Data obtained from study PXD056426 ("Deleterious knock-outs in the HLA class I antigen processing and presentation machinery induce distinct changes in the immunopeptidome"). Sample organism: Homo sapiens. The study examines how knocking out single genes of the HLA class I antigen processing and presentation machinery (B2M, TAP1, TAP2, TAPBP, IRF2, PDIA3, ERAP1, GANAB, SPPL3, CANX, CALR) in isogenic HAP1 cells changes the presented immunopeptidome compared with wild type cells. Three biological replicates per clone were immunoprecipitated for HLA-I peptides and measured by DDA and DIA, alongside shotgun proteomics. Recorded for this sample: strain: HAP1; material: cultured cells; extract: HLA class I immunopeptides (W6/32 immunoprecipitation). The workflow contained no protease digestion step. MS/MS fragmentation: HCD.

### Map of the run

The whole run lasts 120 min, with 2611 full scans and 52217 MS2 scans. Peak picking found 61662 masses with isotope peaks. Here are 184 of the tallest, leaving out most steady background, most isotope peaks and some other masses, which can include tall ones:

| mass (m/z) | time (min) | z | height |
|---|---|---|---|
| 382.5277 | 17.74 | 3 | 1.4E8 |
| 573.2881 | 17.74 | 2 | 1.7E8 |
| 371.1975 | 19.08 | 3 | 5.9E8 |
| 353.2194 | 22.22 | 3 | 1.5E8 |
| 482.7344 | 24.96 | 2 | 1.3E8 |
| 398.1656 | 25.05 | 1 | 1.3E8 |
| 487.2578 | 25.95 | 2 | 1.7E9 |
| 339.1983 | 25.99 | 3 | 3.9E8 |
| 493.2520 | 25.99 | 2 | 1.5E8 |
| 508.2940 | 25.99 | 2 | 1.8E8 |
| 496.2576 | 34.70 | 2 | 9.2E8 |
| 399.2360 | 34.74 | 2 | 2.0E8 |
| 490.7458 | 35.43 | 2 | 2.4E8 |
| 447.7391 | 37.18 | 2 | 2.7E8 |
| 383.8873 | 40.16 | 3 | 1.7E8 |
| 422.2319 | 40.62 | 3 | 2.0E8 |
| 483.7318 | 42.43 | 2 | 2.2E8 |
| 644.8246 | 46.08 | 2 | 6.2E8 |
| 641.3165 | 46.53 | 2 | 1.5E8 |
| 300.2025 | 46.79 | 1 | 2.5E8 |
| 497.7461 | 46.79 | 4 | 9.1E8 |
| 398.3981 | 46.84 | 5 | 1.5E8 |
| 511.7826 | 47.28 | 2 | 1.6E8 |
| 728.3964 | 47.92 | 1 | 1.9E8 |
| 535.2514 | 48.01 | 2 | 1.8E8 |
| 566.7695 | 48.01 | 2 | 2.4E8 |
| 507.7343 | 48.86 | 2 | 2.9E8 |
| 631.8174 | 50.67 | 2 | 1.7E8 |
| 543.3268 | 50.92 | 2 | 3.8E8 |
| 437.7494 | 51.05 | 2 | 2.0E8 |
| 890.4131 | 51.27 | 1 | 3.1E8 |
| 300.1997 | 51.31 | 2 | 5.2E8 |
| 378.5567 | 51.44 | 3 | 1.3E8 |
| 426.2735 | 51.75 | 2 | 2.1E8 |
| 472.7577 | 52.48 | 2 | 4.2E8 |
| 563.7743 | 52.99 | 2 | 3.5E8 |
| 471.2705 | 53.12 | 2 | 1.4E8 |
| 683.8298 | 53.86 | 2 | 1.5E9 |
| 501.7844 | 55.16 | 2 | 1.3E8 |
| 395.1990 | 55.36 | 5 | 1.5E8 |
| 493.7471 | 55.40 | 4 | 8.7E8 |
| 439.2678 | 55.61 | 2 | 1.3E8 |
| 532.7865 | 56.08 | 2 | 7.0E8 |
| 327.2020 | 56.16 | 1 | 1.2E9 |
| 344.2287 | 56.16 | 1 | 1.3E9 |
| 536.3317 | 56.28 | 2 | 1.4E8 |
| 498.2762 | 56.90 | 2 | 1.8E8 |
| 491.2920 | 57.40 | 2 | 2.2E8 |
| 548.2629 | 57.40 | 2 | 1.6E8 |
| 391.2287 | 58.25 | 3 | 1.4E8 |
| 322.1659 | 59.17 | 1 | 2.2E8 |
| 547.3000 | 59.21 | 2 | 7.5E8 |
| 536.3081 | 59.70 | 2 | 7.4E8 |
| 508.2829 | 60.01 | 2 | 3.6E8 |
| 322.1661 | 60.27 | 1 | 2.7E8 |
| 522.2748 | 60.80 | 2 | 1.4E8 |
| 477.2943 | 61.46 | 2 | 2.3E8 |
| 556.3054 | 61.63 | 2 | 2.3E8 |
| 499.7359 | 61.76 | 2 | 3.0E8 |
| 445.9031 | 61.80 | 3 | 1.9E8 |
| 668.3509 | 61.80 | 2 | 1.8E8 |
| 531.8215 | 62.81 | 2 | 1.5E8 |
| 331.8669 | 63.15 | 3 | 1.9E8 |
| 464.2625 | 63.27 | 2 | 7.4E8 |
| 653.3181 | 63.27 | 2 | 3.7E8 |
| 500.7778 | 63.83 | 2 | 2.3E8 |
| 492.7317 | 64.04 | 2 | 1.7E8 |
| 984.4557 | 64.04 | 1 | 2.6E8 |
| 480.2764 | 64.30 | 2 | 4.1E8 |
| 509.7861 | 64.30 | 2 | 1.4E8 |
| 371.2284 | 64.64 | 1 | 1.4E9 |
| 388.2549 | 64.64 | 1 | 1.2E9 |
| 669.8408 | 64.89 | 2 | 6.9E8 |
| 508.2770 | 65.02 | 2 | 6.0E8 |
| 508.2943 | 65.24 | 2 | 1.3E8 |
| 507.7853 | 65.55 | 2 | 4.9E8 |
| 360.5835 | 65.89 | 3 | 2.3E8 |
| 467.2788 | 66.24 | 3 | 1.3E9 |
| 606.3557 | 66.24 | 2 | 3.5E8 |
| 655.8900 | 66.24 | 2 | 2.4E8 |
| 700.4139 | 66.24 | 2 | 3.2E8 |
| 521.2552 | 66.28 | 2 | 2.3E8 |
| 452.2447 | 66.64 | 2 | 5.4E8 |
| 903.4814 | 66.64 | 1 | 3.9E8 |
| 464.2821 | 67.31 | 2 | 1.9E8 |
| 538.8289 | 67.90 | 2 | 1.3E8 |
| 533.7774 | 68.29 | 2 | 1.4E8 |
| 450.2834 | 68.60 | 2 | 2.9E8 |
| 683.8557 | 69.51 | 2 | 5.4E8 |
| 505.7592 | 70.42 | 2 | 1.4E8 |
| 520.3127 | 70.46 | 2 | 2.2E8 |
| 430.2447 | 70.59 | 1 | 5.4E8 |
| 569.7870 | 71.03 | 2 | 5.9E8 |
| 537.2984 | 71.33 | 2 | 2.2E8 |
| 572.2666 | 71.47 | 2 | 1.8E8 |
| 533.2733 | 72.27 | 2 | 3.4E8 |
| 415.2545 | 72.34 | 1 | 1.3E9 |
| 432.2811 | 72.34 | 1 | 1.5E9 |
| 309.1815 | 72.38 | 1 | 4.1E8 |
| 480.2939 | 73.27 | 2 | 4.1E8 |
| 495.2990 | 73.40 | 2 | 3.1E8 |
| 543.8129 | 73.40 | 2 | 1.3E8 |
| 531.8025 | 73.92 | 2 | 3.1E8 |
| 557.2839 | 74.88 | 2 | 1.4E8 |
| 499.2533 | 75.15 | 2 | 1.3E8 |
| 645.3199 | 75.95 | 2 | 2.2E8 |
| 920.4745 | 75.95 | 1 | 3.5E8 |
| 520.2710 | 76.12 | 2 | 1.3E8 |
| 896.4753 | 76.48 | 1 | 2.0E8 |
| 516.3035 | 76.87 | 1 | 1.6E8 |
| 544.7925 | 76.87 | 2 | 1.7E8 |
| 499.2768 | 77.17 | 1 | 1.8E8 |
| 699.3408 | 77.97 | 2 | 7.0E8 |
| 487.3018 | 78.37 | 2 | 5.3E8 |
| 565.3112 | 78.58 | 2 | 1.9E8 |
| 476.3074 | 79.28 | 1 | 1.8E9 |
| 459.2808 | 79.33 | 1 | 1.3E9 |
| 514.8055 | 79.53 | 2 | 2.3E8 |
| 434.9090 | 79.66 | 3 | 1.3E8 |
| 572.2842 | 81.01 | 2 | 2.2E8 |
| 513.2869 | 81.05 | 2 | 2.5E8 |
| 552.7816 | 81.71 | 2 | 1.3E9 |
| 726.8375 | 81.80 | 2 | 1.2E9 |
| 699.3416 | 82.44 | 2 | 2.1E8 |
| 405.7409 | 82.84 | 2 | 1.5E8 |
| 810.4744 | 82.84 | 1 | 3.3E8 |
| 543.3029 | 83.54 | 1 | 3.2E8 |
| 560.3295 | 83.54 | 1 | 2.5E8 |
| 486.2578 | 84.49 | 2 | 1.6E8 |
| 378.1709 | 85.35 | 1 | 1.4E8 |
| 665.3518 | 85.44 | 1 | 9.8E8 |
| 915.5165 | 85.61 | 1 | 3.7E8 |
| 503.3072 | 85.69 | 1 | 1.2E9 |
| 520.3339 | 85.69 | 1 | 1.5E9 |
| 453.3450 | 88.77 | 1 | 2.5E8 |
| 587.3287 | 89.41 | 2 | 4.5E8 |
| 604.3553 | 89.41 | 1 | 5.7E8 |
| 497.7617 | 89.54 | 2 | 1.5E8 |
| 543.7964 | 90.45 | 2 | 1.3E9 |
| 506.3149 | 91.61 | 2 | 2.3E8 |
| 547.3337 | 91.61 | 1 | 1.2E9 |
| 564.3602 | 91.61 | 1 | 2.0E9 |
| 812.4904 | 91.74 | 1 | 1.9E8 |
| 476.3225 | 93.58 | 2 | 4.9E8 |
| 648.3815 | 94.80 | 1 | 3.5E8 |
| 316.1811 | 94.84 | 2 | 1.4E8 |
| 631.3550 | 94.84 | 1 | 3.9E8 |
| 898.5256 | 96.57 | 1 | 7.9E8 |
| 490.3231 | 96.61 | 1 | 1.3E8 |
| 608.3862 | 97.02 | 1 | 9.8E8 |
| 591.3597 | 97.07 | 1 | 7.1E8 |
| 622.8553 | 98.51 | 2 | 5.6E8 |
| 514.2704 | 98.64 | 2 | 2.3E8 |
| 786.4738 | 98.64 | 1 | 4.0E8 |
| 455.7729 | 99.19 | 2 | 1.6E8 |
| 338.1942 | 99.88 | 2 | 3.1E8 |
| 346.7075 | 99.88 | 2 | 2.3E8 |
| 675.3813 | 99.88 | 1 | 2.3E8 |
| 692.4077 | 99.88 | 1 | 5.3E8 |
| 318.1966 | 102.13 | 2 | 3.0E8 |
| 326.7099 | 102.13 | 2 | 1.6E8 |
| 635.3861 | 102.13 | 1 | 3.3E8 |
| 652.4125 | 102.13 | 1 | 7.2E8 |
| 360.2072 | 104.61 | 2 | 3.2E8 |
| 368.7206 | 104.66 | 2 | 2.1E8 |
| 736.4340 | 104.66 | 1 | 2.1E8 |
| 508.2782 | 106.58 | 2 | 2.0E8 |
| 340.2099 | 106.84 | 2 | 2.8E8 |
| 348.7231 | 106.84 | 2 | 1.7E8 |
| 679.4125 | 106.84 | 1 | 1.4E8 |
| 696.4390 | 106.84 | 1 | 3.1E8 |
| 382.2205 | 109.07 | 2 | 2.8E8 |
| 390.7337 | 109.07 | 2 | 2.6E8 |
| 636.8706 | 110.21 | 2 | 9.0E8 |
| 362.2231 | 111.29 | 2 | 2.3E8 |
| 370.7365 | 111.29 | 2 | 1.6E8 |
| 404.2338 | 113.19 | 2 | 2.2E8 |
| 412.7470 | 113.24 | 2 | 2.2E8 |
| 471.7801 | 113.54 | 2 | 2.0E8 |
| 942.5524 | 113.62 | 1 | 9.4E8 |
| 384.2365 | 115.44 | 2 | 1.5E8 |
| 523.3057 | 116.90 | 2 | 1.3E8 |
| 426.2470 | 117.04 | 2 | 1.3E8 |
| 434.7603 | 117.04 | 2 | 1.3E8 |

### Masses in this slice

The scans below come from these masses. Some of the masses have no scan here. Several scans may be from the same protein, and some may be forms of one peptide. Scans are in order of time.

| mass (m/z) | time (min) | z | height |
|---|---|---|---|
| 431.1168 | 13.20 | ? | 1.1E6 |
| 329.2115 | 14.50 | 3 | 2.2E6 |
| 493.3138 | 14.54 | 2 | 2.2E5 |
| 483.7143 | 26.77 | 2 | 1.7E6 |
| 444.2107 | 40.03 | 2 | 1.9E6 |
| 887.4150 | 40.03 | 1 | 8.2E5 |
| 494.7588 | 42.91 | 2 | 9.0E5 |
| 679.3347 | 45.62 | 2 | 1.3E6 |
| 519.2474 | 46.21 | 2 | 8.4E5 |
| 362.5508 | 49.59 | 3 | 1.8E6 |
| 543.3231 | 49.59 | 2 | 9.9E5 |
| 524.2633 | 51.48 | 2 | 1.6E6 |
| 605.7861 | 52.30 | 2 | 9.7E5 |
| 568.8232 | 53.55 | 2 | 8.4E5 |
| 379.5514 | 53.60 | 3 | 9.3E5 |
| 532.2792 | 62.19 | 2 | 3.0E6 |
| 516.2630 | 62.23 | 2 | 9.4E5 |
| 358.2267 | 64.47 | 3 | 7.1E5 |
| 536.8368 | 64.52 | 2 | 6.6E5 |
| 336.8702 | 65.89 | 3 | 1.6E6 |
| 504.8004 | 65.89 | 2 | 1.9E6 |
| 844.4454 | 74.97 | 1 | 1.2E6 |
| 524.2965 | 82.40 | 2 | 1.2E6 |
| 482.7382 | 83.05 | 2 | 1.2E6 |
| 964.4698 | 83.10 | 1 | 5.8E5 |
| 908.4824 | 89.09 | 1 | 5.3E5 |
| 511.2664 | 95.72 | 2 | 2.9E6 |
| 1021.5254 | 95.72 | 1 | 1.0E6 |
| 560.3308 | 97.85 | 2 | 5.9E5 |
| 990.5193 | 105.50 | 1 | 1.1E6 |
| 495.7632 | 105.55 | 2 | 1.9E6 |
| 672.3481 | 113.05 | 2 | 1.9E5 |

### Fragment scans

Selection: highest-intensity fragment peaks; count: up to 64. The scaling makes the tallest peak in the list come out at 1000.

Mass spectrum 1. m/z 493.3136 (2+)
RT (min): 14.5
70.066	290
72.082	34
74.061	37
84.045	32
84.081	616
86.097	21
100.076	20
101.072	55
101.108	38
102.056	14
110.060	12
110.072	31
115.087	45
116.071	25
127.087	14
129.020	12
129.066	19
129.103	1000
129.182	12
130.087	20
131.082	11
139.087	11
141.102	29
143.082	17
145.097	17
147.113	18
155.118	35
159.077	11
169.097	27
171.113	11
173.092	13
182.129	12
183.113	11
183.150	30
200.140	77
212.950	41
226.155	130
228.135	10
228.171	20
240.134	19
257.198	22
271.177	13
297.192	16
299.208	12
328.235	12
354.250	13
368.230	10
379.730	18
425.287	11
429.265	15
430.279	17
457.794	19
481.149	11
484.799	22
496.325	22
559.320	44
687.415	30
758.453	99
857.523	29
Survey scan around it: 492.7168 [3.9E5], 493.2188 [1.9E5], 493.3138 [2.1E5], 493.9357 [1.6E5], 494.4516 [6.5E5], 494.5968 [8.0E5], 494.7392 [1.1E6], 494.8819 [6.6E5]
Ranked matches:
#1 KVAKEIARA [0.90]
Protein: Protein CutA (CUTA, O60888)
Fragment assignments:
84.081,immonium K-NH3
758.453,y7
559.320,y5
101.108,a1
72.082,immonium V
84.045,immonium E-H2O
687.415,y6
857.523,y8
484.799,precursor-NH3 2+
86.097,immonium L/I
228.171,b2
379.730,y7 2+
430.279,y4
429.265,y8 2+
102.056,immonium E
299.208,b3

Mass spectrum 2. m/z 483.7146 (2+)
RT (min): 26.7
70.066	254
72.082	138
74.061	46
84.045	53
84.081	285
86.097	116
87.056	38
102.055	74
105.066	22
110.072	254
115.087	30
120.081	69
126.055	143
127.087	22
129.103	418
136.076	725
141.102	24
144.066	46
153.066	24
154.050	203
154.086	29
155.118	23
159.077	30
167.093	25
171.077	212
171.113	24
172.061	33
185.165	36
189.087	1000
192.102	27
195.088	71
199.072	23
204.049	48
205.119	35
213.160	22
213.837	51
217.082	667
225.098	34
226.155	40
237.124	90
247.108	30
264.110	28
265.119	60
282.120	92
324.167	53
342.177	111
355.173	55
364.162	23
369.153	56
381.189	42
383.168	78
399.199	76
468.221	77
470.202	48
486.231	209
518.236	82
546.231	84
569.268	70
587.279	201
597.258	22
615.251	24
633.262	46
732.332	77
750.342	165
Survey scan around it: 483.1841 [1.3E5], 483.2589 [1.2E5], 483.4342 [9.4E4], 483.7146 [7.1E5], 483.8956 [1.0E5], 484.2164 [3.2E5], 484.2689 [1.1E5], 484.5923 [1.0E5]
Ranked matches:
#1 SEYTSGHSV [0.99]
Protein: Zinc finger protein 711 (ZNF711, Q9Y462)
Fragment assignments:
189.087,a2
136.076,immonium Y
217.082,b2
110.072,immonium H
486.231,y5
587.279,y6
750.342,y7
72.082,immonium V
342.177,y3
282.120,int SGH
237.124,int YT-CO
383.168,int TSGH
468.221,y5-H2O
732.332,y7-H2O
399.199,y4
102.055,immonium E
195.088,int GH
569.268,y6-H2O
265.119,int YT
369.153,int SGHS
324.167,y3-H2O
84.045,immonium E-H2O
74.061,immonium T
381.189,y4-H2O
205.119,y2
225.098,int HS
247.108,int YT-H2O
264.110,int SGH-H2O
167.093,int GH-CO
199.072,b2-H2O

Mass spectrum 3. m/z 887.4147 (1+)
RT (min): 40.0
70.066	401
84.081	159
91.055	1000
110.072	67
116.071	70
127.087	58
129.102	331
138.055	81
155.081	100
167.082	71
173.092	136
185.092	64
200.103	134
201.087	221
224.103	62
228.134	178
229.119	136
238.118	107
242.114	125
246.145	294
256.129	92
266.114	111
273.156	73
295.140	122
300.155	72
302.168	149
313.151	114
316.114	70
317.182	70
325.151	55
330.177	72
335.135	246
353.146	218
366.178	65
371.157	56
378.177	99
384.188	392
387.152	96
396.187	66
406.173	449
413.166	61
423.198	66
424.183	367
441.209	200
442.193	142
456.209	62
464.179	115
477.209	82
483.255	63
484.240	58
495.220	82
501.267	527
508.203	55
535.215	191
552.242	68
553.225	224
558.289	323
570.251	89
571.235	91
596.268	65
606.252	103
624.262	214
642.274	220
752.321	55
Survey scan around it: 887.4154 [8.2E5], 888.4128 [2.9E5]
Ranked matches:
#1 AEASPDAQV [0.99]
Protein: Protein sel-1 homolog 1 (SEL1L, Q9UBV2)
Fragment assignments:
70.066,immonium P
246.145,y2
553.225,b6-H2O
201.087,b2
642.274,b7
624.262,b7-H2O
228.134,y2-H2O
173.092,a2
571.235,b6
317.182,y3
456.209,b5
752.321,b8-H2O

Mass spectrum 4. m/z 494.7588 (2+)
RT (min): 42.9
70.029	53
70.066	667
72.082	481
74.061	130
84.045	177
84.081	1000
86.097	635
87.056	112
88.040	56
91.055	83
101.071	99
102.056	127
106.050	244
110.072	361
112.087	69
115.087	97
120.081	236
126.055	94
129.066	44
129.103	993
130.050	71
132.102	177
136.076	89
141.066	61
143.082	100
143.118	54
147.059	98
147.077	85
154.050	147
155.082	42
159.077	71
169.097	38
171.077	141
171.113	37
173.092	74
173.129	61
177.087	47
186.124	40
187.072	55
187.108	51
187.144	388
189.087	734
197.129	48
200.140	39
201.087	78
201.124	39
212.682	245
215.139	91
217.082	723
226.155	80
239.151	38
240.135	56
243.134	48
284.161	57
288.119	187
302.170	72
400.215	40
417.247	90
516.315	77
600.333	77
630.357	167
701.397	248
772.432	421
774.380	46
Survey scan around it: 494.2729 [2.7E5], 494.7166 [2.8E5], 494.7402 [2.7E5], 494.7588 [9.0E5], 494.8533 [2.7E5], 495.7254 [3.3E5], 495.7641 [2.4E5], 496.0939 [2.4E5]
Ranked matches:
#1 SEAANVREL [0.99]
Protein: Tumor necrosis factor alpha-induced protein 2 (TNFAIP2, Q03169)
Fragment assignments:
189.087,a2
217.082,b2
86.097,immonium L/I
72.082,immonium V
772.432,y7
701.397,y6
288.119,b3
84.045,immonium E-H2O
132.102,y1
630.357,y5
102.056,immonium E
87.056,immonium N
417.247,y3
516.315,y4
112.087,immonium R-NH3
243.134,y2-H2O

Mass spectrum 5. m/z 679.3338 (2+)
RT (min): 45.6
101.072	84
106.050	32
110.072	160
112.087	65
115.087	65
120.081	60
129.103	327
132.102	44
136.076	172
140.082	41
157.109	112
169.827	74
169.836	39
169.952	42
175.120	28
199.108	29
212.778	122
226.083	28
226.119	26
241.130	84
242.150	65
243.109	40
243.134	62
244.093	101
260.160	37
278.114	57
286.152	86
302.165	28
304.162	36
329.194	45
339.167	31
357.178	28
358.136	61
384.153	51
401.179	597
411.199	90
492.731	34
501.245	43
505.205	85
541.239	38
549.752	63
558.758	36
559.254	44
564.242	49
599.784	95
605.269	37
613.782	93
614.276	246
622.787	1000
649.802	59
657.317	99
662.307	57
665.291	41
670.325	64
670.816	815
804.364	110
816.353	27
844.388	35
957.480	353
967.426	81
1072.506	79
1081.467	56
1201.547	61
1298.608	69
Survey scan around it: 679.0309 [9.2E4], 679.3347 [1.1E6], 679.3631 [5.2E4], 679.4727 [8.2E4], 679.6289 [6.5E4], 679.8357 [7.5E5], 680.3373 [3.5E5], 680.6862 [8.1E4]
Ranked matches:
#1 REDYTRYNQL [0.99]
Protein: U3 small nucleolar ribonucleoprotein protein IMP3 (IMP3, Q9NV31)
Fragment assignments:
670.816,precursor-NH3 2+
401.179,b3
957.480,y7
136.076,immonium Y
804.364,b6-NH3
613.782,b9 2+
411.199,b6 2+
286.152,b2
101.072,immonium Q
967.426,b7-NH3
1072.506,y8
242.150,y2-H2O
112.087,immonium R-NH3
670.325,precursor-H2O 2+
549.752,b8 2+
243.134,y2-NH3
1201.547,y9
278.114,int YN
1081.467,b8-NH3
384.153,b3-NH3
564.242,b4
132.102,y1
665.291,b5
243.109,int NQ
541.239,b8-NH3 2+
605.269,b9-NH3 2+
260.160,y2
492.731,b7 2+
357.178,y3-NH3

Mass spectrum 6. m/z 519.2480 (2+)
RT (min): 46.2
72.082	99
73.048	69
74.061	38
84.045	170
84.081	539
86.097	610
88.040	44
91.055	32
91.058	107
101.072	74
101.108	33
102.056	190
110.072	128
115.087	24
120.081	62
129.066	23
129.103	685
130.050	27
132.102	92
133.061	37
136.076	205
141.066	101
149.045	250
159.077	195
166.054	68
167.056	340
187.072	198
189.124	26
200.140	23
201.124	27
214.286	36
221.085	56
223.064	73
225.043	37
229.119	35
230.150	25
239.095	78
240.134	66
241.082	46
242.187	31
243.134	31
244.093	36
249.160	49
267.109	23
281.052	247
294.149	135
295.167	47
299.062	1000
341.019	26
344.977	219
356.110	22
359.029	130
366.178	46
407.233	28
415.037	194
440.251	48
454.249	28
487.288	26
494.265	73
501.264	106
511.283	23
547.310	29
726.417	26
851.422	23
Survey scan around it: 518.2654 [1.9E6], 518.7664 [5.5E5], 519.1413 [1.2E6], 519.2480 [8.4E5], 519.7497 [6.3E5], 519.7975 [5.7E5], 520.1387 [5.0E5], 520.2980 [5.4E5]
Ranked matches:
#1 GEEDLSIKM[Oxidation] [0.99]
Protein: [Pyruvate dehydrogenase (acetyl-transferring)] kinase isozyme 2, mitochondrial (PDK2, Q15119)
Fragment assignments:
86.097,immonium L/I
84.081,immonium K-NH3
187.072,b2
159.077,a2
102.056,immonium E
84.045,immonium E-H2O
294.149,y2
494.265,y4
166.054,y1
88.040,immonium D
101.108,immonium K
407.233,y3
230.150,y2-CH4SO
851.422,y7

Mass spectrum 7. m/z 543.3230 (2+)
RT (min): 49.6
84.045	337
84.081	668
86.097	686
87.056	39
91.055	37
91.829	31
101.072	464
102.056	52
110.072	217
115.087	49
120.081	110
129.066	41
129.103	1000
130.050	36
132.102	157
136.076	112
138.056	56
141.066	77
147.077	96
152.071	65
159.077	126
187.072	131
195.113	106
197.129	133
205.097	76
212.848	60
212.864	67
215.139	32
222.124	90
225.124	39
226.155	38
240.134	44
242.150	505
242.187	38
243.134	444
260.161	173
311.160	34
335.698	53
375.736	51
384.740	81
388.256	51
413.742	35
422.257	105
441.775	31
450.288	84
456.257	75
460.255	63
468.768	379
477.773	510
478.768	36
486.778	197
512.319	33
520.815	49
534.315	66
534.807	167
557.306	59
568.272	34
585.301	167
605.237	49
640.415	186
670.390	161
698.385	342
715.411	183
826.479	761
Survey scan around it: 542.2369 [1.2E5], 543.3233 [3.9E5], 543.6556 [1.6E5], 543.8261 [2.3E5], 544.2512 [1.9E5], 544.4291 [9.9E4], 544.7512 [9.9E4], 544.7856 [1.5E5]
Ranked matches:
#1 GEIRELKQL [0.99]
Protein: Coiled-coil domain-containing protein 85B (CCDC85B, Q15834)
Fragment assignments:
826.479,b7
86.097,immonium L/I
84.081,immonium K-NH3
477.773,b8 2+
242.150,y2-H2O
101.072,immonium Q
243.134,y2-NH3
468.768,b8-H2O 2+
698.385,b6
84.045,immonium E-H2O
260.161,y2
534.807,precursor-NH3 2+
585.301,b5
670.390,a6
132.102,y1
187.072,b2
159.077,a2
450.288,y7 2+
384.740,y6-H2O 2+
456.257,b4
534.315,precursor-H2O 2+
557.306,a5
102.056,immonium E
388.256,y3
242.187,int LK
413.742,b7 2+
568.272,b5-NH3
512.319,int IREL
441.775,y7-NH3 2+

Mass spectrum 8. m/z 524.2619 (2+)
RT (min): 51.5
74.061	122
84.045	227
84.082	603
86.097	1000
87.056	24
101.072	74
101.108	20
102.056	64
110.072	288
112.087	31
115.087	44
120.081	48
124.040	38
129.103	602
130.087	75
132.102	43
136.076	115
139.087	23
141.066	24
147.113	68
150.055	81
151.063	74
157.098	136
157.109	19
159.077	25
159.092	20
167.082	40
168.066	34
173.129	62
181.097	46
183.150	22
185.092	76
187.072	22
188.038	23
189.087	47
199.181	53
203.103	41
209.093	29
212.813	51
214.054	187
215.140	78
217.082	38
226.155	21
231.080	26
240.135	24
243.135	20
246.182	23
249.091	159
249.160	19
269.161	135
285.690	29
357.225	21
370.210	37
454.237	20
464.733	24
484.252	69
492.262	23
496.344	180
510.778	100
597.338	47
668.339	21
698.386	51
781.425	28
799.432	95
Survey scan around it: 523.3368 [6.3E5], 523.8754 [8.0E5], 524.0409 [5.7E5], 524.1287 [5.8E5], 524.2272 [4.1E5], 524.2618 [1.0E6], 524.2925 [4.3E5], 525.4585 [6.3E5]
Ranked matches:
#1 TM[Oxidation]TTINTHL [0.99]
Protein: Gamma-aminobutyric acid receptor subunit beta-2 (GABRB2, P47870) (or a close relative)
Fragment assignments:
86.097,immonium L/I
110.072,immonium H
249.091,b2
269.161,y2
74.061,a1
799.432,y7
185.092,b2-CH4SO
484.252,y4
698.386,y6
597.338,y5
132.102,y1
370.210,y3
781.425,y7-H2O
231.080,b2-H2O
464.733,y8-H2O 2+
87.056,immonium N
492.262,precursor-CH4SO 2+

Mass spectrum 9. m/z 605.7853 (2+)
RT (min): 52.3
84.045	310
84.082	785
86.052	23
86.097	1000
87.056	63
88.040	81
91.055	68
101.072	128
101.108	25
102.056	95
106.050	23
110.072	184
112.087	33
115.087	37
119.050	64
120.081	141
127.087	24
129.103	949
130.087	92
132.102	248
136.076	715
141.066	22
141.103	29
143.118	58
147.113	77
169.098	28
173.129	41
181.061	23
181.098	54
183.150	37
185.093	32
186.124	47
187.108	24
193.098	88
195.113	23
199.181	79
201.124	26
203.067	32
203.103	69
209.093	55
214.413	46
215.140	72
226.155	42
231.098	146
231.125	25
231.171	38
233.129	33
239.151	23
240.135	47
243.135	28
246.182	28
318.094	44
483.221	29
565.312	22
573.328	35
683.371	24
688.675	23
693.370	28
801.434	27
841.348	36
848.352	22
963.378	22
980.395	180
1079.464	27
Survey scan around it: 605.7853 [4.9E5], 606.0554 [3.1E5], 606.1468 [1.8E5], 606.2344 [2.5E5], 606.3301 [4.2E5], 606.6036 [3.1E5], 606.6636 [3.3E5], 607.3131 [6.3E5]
Ranked matches:
#1 KEQNYSDDVL [0.60]
Protein: Amyloid-beta precursor protein (APP, P05067), if the peptide is right
Fragment assignments:
86.097,immonium L/I
84.082,immonium K-NH3
136.076,immonium Y
84.045,immonium E-H2O
132.102,y1
980.395,b8
101.072,immonium Q
102.056,immonium E
88.040,immonium D
87.056,immonium N
240.135,b2-H2O
318.094,int SDD
231.171,y2
483.221,b4-NH3
1079.464,b9
101.108,a1
963.378,b8-NH3
848.352,b7-NH3

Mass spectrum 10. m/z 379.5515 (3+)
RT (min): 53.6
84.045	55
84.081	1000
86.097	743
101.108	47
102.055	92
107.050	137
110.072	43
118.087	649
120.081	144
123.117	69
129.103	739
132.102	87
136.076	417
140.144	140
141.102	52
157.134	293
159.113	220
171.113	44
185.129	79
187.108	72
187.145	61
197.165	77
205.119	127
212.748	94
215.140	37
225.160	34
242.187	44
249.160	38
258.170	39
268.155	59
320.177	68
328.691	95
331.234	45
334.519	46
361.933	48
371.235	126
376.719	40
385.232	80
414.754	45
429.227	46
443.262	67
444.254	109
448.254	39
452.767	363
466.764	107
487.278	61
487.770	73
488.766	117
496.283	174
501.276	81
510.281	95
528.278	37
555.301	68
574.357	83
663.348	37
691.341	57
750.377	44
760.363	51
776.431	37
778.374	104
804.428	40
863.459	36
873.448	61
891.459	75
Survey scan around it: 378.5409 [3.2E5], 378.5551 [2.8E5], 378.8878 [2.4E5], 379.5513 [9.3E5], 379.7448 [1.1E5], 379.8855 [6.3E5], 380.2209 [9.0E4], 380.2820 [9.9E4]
Ranked matches:
#1 KLEERLYSV [0.99]
Protein: Zinc finger TRAF-type-containing protein 1 (ZFTRAF1, P0DTL6)
Fragment assignments:
84.081,immonium K-NH3
86.097,immonium L/I
118.087,y1
136.076,immonium Y
205.119,y2
466.764,b7 2+
510.281,b8 2+
328.691,b5 2+
102.055,immonium E
501.276,b8-H2O 2+
385.232,b6 2+
187.108,y2-H2O
320.177,b5-NH3 2+
84.045,immonium E-H2O
101.108,a1
242.187,b2
376.719,b6-NH3 2+
528.278,int LEER
225.160,b2-NH3

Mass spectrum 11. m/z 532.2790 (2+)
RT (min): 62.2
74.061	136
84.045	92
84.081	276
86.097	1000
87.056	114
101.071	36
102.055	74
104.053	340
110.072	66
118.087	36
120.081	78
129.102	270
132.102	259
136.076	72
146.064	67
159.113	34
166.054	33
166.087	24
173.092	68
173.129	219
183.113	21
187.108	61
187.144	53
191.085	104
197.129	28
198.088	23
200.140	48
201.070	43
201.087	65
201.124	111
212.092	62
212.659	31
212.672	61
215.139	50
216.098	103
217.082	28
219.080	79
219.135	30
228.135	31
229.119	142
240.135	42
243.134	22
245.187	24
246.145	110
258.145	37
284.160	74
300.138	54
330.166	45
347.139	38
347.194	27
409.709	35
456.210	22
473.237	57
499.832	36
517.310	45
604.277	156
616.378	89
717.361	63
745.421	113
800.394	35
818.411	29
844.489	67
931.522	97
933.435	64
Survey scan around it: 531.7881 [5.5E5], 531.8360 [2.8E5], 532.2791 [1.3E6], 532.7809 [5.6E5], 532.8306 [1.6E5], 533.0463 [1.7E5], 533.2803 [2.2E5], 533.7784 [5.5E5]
Ranked matches:
#1 KESQMLTNL [0.99]
Protein: Centromere protein U (CENPU, Q71F23)
Fragment assignments:
86.097,immonium L/I
104.053,immonium M
84.081,immonium K-NH3
132.102,y1
604.277,b5
229.119,y2-NH3
74.061,immonium T
87.056,immonium N
246.145,y2
216.098,int SQ
84.045,immonium E-H2O
102.055,immonium E
717.361,b6
473.237,b4
187.144,int LT-CO
215.139,int LT
330.166,y3-NH3
240.135,b2-H2O
347.139,int SQM
258.145,b2
101.071,immonium Q
800.394,b7-H2O
409.709,b7 2+
228.135,y2-H2O
818.411,b7
197.129,int LT-H2O
217.082,int ES
347.194,y3
198.088,int SQ-H2O
456.210,b4-NH3

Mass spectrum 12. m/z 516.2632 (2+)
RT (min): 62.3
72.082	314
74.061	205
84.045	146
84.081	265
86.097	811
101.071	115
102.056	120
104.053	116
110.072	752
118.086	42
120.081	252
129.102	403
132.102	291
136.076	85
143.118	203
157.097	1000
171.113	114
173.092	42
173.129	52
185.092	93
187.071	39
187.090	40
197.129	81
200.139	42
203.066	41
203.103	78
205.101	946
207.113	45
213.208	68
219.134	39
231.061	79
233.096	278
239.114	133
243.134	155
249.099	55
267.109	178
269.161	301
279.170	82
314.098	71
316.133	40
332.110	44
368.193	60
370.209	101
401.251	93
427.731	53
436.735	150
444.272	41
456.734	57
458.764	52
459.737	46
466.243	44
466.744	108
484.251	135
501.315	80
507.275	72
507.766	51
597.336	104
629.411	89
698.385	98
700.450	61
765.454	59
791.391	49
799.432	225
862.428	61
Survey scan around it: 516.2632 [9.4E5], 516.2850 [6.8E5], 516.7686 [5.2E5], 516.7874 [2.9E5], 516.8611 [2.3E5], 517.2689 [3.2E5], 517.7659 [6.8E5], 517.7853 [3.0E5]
Relative to scan 8, the neutral mass is about 16.00 Da lighter. The peaks in common include scan 8's y1, y2, y3, y4, y5, y6 and y7. Shifted by that mass: that scan's b2 to 233.096.
Ranked matches:
#1 TMTTINTHL [0.99]
Protein: Gamma-aminobutyric acid receptor subunit beta-2 (GABRB2, P47870) (or a close relative)
Fragment assignments:
205.101,a2
86.097,immonium L/I
110.072,immonium H
269.161,y2
132.102,y1
233.096,b2
799.432,y7
74.061,a1
484.251,y4
239.114,int TH
104.053,immonium M
597.336,y5
370.209,y3
698.385,y6
185.092,int TT-H2O
203.103,int TT
456.734,y8-H2O 2+
466.243,y4-H2O
316.133,b3-H2O

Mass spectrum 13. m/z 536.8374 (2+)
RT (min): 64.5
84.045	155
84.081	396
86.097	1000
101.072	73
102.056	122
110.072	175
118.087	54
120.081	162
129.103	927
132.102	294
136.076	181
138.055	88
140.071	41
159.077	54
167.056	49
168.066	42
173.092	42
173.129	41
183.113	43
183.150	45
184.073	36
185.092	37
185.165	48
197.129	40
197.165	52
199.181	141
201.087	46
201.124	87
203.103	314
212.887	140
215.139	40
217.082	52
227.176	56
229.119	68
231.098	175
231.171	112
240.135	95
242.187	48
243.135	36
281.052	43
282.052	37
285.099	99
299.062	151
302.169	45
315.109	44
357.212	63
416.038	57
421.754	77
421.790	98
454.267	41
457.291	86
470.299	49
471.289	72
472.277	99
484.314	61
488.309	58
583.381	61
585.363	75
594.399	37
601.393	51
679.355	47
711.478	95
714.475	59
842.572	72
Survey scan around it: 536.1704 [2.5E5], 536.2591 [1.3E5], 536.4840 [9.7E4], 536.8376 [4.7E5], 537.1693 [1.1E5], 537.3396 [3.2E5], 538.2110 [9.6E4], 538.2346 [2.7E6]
Ranked matches:
#1 TEKLLKEVL [0.99]
Protein: Leukocyte receptor cluster member 8 (LENG8, Q96PV6)
Fragment assignments:
86.097,immonium L/I
84.081,immonium K-NH3
203.103,a2
132.102,y1
231.098,b2
84.045,immonium E-H2O
102.056,immonium E
231.171,y2
472.277,b4
421.790,y7 2+
421.754,b7 2+
585.363,b5
842.572,y7
471.289,b8 2+
357.212,int KEV
583.381,y5-H2O
484.314,int EKLL
714.475,y6
488.309,y4
601.393,y5
470.299,y4-H2O
454.267,b4-H2O

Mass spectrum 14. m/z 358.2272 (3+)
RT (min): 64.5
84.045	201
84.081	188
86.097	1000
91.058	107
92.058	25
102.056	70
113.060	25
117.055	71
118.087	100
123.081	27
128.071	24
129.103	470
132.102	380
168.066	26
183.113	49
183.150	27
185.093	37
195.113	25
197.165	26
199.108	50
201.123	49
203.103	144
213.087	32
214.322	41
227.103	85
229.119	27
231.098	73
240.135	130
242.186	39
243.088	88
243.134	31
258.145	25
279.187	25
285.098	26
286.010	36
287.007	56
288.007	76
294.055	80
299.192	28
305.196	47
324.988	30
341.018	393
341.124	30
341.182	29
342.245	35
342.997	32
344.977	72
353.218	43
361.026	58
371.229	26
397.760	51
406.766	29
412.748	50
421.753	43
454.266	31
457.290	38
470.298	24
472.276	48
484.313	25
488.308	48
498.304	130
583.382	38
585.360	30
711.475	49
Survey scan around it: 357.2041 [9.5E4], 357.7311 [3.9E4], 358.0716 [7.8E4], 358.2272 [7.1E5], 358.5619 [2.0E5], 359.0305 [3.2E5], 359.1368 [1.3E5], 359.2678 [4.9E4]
The same neutral mass as scan 13, in a different charge state and at about the same time. The peaks in common include that scan's b2, b4, b5, b7 2+, y1 and y4.
Ranked matches:
#1 TEKLLKEVL [0.90]
#2 KEILTLKEV [0.10]
Another sequence also explains some of the peaks.
Protein: Leukocyte receptor cluster member 8 (LENG8, Q96PV6)
Fragment assignments (top candidate):
86.097,immonium L/I
132.102,y1
84.045,immonium E-H2O
84.081,immonium K-NH3
203.103,a2
231.098,b2
102.056,immonium E
412.748,b7-H2O 2+
472.276,b4
488.308,y4
353.218,int EKL-H2O
421.753,b7 2+
583.382,y5-H2O
213.087,b2-H2O
454.266,b4-H2O
585.360,b5
341.182,b3-H2O
371.229,int EKL
484.313,int EKLL
470.298,y4-H2O

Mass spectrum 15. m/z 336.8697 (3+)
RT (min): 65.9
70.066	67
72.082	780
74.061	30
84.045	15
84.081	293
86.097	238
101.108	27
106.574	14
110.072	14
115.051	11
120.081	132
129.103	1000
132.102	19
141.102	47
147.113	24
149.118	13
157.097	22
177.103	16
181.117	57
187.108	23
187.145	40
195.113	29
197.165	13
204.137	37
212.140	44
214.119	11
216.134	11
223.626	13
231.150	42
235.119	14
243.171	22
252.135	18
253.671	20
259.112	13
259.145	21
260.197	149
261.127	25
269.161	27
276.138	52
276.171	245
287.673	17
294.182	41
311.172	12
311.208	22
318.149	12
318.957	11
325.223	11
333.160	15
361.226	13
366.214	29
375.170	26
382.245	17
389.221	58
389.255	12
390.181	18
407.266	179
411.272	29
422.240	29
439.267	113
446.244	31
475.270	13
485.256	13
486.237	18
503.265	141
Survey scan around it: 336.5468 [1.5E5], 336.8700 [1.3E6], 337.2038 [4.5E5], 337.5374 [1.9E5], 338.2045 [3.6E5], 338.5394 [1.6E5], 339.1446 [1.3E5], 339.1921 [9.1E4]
Ranked matches:
#1 KM[Oxidation]LGGVFKI [0.99]
Protein: YTH domain-containing protein 1 (YTHDC1, Q96MU7)
Fragment assignments:
129.103,int GV-CO
72.082,immonium V
84.081,immonium K-NH3
276.171,int FK
86.097,immonium L/I
407.266,y3
260.197,y2
503.265,b5
120.081,immonium F
439.267,b5-CH4SO
389.221,b3
276.138,b2
212.140,b2-CH4SO
204.137,y3 2+
446.244,b4
195.113,b3 2+
101.108,a1
375.170,int M[Oxidation]LGG
261.127,int M[Oxidation]L
157.097,int GV
243.171,y2-NH3
253.671,y4 2+
132.102,y1
486.237,b5-NH3
252.135,b5 2+
382.245,b4-CH4SO
259.112,b2-NH3
485.256,b5-H2O
223.626,b4 2+
361.226,a3
475.270,a5
389.255,y3-H2O
318.149,int M[Oxidation]LG
115.051,int GG
325.223,b3-CH4SO
214.119,int GGV

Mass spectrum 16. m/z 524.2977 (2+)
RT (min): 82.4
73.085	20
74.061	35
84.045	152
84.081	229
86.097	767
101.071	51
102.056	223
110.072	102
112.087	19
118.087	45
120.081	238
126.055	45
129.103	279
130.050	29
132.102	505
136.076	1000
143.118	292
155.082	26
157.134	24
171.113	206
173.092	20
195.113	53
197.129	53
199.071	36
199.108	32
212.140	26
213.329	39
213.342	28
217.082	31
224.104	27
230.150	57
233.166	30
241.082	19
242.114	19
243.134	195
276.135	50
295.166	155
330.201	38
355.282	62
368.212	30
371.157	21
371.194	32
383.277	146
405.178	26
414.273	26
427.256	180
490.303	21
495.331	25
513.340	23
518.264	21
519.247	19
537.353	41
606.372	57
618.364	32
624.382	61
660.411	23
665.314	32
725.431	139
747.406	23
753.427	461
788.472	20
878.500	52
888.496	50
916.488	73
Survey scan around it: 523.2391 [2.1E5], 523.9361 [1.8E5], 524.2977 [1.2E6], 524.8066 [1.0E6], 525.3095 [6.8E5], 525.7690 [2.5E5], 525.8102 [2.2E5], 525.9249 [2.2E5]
Ranked matches:
#1 RLLPGSEYL [0.98]
Protein: RNA polymerase II-associated protein 1 (RPAP1, Q9BWH6)
Fragment assignments:
136.076,immonium Y
86.097,immonium L/I
132.102,y1
753.427,b7
102.056,immonium E
295.166,y2
84.045,immonium E-H2O
383.277,b3
725.431,a7
916.488,b8
355.282,a3
624.382,b6
606.372,b6-H2O
888.496,a8
537.353,b5
199.071,int SE-H2O
665.314,y6
217.082,int SE
368.212,b7-H2O 2+
224.104,int PGS-H2O
155.082,int PG
371.157,int PGSE
112.087,immonium R-NH3
242.114,int PGS

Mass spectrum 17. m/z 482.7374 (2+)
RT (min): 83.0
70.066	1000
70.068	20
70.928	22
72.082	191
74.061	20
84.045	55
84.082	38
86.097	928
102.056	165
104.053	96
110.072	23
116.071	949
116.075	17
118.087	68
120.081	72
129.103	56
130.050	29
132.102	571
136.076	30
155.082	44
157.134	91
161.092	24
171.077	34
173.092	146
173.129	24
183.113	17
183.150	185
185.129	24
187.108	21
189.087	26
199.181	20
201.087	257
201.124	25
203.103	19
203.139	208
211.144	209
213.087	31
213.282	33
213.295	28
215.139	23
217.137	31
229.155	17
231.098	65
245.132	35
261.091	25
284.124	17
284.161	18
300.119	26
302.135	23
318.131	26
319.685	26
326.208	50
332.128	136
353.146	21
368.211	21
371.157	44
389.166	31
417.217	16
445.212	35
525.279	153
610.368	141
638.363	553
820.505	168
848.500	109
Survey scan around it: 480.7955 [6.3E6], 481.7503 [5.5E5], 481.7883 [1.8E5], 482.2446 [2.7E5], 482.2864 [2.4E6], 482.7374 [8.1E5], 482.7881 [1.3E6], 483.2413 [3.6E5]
Ranked matches:
#1 AEMLSTEAL [0.95]
Protein: RNA polymerase II-associated protein 1 (RPAP1, Q9BWH6)
Fragment assignments:
86.097,immonium L/I
132.102,y1
201.087,b2
203.139,y2
102.056,immonium E
173.092,a2
332.128,b3
104.053,immonium M
84.045,immonium E-H2O
445.212,b4
389.166,int STEA
318.131,int STE
300.119,int STE-H2O
185.129,y2-H2O
302.135,int TEA
74.061,immonium T
284.124,int TEA-H2O
417.217,a4

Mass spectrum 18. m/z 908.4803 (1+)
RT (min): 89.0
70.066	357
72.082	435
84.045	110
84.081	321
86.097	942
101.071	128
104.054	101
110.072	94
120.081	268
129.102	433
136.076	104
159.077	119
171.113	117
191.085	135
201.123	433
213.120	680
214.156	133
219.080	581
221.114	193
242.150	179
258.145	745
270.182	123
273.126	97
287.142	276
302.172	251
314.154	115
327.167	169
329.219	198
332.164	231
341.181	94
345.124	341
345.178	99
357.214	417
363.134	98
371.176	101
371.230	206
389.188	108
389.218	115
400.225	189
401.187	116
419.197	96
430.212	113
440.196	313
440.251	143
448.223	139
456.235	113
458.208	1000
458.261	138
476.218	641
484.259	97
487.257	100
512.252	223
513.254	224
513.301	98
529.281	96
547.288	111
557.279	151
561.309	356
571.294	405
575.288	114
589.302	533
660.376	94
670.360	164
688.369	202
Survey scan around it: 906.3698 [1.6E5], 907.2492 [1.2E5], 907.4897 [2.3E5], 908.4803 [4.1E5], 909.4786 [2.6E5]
Ranked matches:
#1 SMISGLVTT [0.99]
Protein: Mitochondrial 2-oxoglutarate/malate carrier protein (SLC25A11, Q02978)
Fragment assignments:
458.208,b5-H2O
86.097,immonium L/I
258.145,int ISG
476.218,b5
219.080,b2
589.302,b6
72.082,immonium V
357.214,int SGLV
571.294,b6-H2O
561.309,a6
302.172,y3-H2O
332.164,b3
371.230,int ISGL
688.369,b7
221.114,y2
670.360,b7-H2O
448.223,a5
191.085,a2
270.182,int GLV
401.187,b4-H2O
389.188,int MISG
104.054,immonium M
419.197,b4
660.376,a7

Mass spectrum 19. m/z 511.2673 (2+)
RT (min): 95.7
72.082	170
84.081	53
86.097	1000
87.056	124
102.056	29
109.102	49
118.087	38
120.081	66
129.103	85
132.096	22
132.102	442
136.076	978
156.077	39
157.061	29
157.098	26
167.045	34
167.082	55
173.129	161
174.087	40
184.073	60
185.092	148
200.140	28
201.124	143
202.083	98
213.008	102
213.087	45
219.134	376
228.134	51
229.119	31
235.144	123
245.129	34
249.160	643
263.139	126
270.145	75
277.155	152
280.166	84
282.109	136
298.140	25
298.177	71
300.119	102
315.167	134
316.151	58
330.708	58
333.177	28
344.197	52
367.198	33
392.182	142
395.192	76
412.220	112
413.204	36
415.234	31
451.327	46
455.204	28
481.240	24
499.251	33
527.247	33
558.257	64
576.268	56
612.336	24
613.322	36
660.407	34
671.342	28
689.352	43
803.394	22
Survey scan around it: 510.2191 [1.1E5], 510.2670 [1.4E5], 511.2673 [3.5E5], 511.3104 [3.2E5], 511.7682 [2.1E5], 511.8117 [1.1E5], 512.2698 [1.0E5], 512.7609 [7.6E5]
Ranked matches:
#1 YLDPSLNSL [0.99]
Protein: RPA-related protein RADX (RADX, Q6NSI4)
Fragment assignments:
86.097,immonium L/I
136.076,immonium Y
249.160,a2
132.102,y1
219.134,y2
277.155,b2
185.092,int PS
201.124,y2-H2O
392.182,b3
282.109,int DPS-H2O
315.167,y3-H2O
87.056,immonium N
412.220,int PSLN
300.119,int DPS
202.083,int NS
280.166,int PSL-H2O
298.177,int PSL
558.257,b5-H2O
184.073,int NS-H2O
316.151,y3-NH3
576.268,b5
167.082,int PS-H2O
228.134,int LN
213.087,int DP
689.352,b6
174.087,int NS-CO
613.322,y6-NH3
413.204,int LDPS
499.251,int PSLNS
229.119,int LD
200.140,int LN-CO
671.342,b6-H2O
333.177,y3
157.098,int PS-CO
612.336,y6-H2O
803.394,b7

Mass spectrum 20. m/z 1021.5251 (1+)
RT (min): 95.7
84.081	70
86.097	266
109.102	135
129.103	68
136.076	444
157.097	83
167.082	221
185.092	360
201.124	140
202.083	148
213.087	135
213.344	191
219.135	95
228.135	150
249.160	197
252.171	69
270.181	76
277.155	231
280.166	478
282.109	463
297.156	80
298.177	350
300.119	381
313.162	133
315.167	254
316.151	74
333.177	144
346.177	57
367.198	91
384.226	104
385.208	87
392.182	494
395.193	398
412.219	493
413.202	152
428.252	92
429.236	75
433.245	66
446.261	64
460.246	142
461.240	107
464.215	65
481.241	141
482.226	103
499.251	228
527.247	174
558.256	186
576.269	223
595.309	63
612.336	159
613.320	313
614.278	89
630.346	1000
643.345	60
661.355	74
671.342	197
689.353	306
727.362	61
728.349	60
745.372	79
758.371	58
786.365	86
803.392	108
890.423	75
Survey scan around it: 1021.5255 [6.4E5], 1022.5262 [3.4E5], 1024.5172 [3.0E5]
Same neutral mass as scan 19, in a different charge state and at about the same time. Recurring here: scan 19's b2, b3, b5, b6, b7, y2 and y3.
Ranked matches:
#1 YLDPSLNSL [0.99]
Protein: RPA-related protein RADX (RADX, Q6NSI4)
Fragment assignments:
630.346,y6
392.182,b3
412.219,int PSLN
280.166,int PSL-H2O
282.109,int DPS-H2O
136.076,immonium Y
300.119,int DPS
185.092,int PS
298.177,int PSL
613.320,y6-NH3
689.353,b6
86.097,immonium L/I
315.167,y3-H2O
277.155,b2
499.251,int PSLNS
576.269,b5
167.082,int PS-H2O
249.160,a2
671.342,b6-H2O
558.256,b5-H2O
612.336,y6-H2O
413.202,int LDPS
228.135,int LN
202.083,int NS
333.177,y3
201.124,y2-H2O
213.087,int DP
803.392,b7
219.135,y2
428.252,y4-H2O
786.365,b7-NH3
157.097,int PS-CO
745.372,y7
890.423,b8
429.236,y4-NH3
661.355,a6
446.261,y4
727.362,y7-H2O
728.349,y7-NH3

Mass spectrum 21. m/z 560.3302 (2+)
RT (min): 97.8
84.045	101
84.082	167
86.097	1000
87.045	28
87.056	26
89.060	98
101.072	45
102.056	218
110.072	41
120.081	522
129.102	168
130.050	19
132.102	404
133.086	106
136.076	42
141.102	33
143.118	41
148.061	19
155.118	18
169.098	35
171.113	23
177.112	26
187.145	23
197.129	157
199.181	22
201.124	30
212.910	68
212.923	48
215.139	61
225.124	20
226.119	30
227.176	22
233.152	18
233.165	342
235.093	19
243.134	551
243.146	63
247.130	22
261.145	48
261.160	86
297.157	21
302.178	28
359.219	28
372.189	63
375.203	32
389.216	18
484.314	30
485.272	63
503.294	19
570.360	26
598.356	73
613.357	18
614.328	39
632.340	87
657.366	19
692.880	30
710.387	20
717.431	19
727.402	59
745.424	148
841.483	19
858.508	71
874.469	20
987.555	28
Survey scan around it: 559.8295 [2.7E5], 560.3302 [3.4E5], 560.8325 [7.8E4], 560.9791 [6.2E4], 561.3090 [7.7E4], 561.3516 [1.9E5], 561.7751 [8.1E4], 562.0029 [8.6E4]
Ranked matches:
#1 ELKNFLKDL [0.70]
Protein: Calbindin (CALB1, P05937), if the peptide is right
Fragment assignments:
86.097,immonium L/I
243.134,b2
120.081,immonium F
132.102,y1
233.165,int FL-CO
102.056,a1
84.082,immonium K-NH3
745.424,b6
84.045,immonium E-H2O
632.340,b5
261.160,int FL
243.146,int KN
485.272,b4
215.139,a2
614.328,b5-H2O
375.203,int NFL
87.056,immonium N
247.130,y2
225.124,b2-H2O
717.431,a6
503.294,int LKNF

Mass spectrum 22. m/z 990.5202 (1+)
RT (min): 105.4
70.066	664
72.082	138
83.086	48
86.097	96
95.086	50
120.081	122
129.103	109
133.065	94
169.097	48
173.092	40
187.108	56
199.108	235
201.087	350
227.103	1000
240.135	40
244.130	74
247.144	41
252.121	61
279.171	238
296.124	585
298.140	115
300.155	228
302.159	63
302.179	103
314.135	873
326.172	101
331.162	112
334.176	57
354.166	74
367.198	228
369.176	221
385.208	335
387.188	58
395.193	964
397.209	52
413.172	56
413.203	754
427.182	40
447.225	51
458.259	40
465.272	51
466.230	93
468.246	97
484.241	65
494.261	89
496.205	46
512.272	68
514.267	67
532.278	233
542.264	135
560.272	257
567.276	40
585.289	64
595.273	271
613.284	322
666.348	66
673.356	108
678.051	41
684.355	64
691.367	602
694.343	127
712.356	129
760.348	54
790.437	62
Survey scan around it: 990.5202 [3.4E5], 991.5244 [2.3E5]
Ranked matches:
#1 AEVPESVFL [0.99]
Protein: Tumor necrosis factor alpha-induced protein 2 (TNFAIP2, Q03169)
Fragment assignments:
314.135,int PES
413.203,int VPES
70.066,immonium P
691.367,y6
296.124,int PES-H2O
201.087,b2
613.284,b6
595.273,b6-H2O
560.272,int PESVF
279.171,y2
300.155,b3
72.082,immonium V
712.356,b7
694.343,b7-H2O
120.081,immonium F
673.356,y6-H2O
326.172,int EVP
86.097,immonium L/I
585.289,a6
684.355,a7
790.437,y7
334.176,int SVF
397.209,b4
465.272,y4
173.092,a2

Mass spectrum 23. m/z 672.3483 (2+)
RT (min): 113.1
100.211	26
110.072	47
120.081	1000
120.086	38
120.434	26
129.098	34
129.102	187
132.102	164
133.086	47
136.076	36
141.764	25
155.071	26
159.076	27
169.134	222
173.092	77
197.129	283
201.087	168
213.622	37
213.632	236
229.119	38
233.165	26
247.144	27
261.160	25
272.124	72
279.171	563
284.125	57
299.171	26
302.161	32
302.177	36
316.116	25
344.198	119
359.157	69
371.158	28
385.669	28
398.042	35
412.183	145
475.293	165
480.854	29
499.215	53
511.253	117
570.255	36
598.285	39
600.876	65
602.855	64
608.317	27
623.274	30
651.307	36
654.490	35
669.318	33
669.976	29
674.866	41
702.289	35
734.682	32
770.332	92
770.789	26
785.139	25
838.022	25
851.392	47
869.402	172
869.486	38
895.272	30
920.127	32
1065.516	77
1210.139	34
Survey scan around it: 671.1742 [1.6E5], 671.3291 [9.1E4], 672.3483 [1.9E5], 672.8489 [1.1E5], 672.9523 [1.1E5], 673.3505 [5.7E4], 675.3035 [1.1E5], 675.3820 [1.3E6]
Ranked matches:
#1 AEASPDAQVPVFL [0.99]
Protein: Protein sel-1 homolog 1 (SEL1L, Q9UBV2)
Fragment assignments:
120.081,immonium F
279.171,y2
197.129,int VP
169.134,int VP-CO
869.402,b9
201.087,b2
475.293,y4
132.102,y1
412.183,int PDAQ
344.198,int PVF
511.253,int PDAQV
770.332,b8
1065.516,b11
173.092,a2
272.124,b3
359.157,b4
284.125,int PDA
851.392,b9-H2O
371.158,int ASPD
159.076,int AS
247.144,int VF
299.171,int AQV
261.160,y2-H2O

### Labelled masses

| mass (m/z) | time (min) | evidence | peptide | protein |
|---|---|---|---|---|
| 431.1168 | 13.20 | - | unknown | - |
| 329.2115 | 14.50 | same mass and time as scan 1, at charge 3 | KVAKEIARA | CUTA |
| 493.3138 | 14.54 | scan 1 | KVAKEIARA | CUTA |
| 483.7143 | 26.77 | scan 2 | SEYTSGHSV | ZNF711 |
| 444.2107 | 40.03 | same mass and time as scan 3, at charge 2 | AEASPDAQV | SEL1L |
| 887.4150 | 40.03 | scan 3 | AEASPDAQV | SEL1L |
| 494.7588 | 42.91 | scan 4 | SEAANVREL | TNFAIP2 |
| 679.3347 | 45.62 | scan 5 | REDYTRYNQL | IMP3 |
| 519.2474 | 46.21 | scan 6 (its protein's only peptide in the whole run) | GEEDLSIKM[Oxidation] | PDK2 (rests on one peptide) |
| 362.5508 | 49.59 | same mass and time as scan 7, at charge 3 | GEIRELKQL | CCDC85B |
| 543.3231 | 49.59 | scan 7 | GEIRELKQL | CCDC85B |
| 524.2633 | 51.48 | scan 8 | TM[Oxidation]TTINTHL | GABRB2 (or a close relative) |
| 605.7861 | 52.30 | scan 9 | KEQNYSDDVL (uncertain) | APP, if the peptide is right |
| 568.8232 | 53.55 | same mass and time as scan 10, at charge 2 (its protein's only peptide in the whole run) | KLEERLYSV | ZFTRAF1 (rests on one peptide) |
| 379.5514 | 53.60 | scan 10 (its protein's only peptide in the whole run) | KLEERLYSV | ZFTRAF1 (rests on one peptide) |
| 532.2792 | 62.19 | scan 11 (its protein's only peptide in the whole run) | KESQMLTNL | CENPU (rests on one peptide) |
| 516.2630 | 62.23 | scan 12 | TMTTINTHL | GABRB2 (or a close relative) |
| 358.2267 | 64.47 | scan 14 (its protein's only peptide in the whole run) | TEKLLKEVL | LENG8 (rests on one peptide) |
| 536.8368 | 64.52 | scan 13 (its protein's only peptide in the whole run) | TEKLLKEVL | LENG8 (rests on one peptide) |
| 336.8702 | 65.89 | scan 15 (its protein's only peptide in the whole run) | KM[Oxidation]LGGVFKI | YTHDC1 (rests on one peptide) |
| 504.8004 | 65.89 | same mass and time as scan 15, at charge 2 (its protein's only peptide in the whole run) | KM[Oxidation]LGGVFKI | YTHDC1 (rests on one peptide) |
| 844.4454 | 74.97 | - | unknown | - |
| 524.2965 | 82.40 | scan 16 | RLLPGSEYL | RPAP1 |
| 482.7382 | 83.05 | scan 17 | AEMLSTEAL | RPAP1 |
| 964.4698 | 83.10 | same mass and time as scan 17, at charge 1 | AEMLSTEAL | RPAP1 |
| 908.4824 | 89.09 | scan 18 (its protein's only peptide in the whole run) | SMISGLVTT | SLC25A11 (rests on one peptide) |
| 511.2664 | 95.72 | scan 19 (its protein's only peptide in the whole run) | YLDPSLNSL | RADX (rests on one peptide) |
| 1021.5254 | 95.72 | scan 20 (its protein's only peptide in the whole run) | YLDPSLNSL | RADX (rests on one peptide) |
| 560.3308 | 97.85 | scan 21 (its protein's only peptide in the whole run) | ELKNFLKDL (uncertain) | CALB1, if the peptide is right (rests on one peptide) |
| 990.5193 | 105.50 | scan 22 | AEVPESVFL | TNFAIP2 |
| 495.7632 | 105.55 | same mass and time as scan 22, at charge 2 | AEVPESVFL | TNFAIP2 |
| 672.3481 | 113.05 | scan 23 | AEASPDAQVPVFL | SEL1L |

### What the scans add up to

- Scans 3 and 23: 2 peptides of Protein sel-1 homolog 1 (SEL1L, Q9UBV2). These scans cover residues 695-707 of its 794 residues.
- Scans 4 and 22: 2 peptides of Tumor necrosis factor alpha-induced protein 2 (TNFAIP2, Q03169). These scans cover residues 210-218 and 323-331 of its 654 residues.
- Scans 16 and 17: 2 peptides of RNA polymerase II-associated protein 1 (RPAP1, Q9BWH6). These scans cover residues 667-675 and 989-997 of its 1393 residues.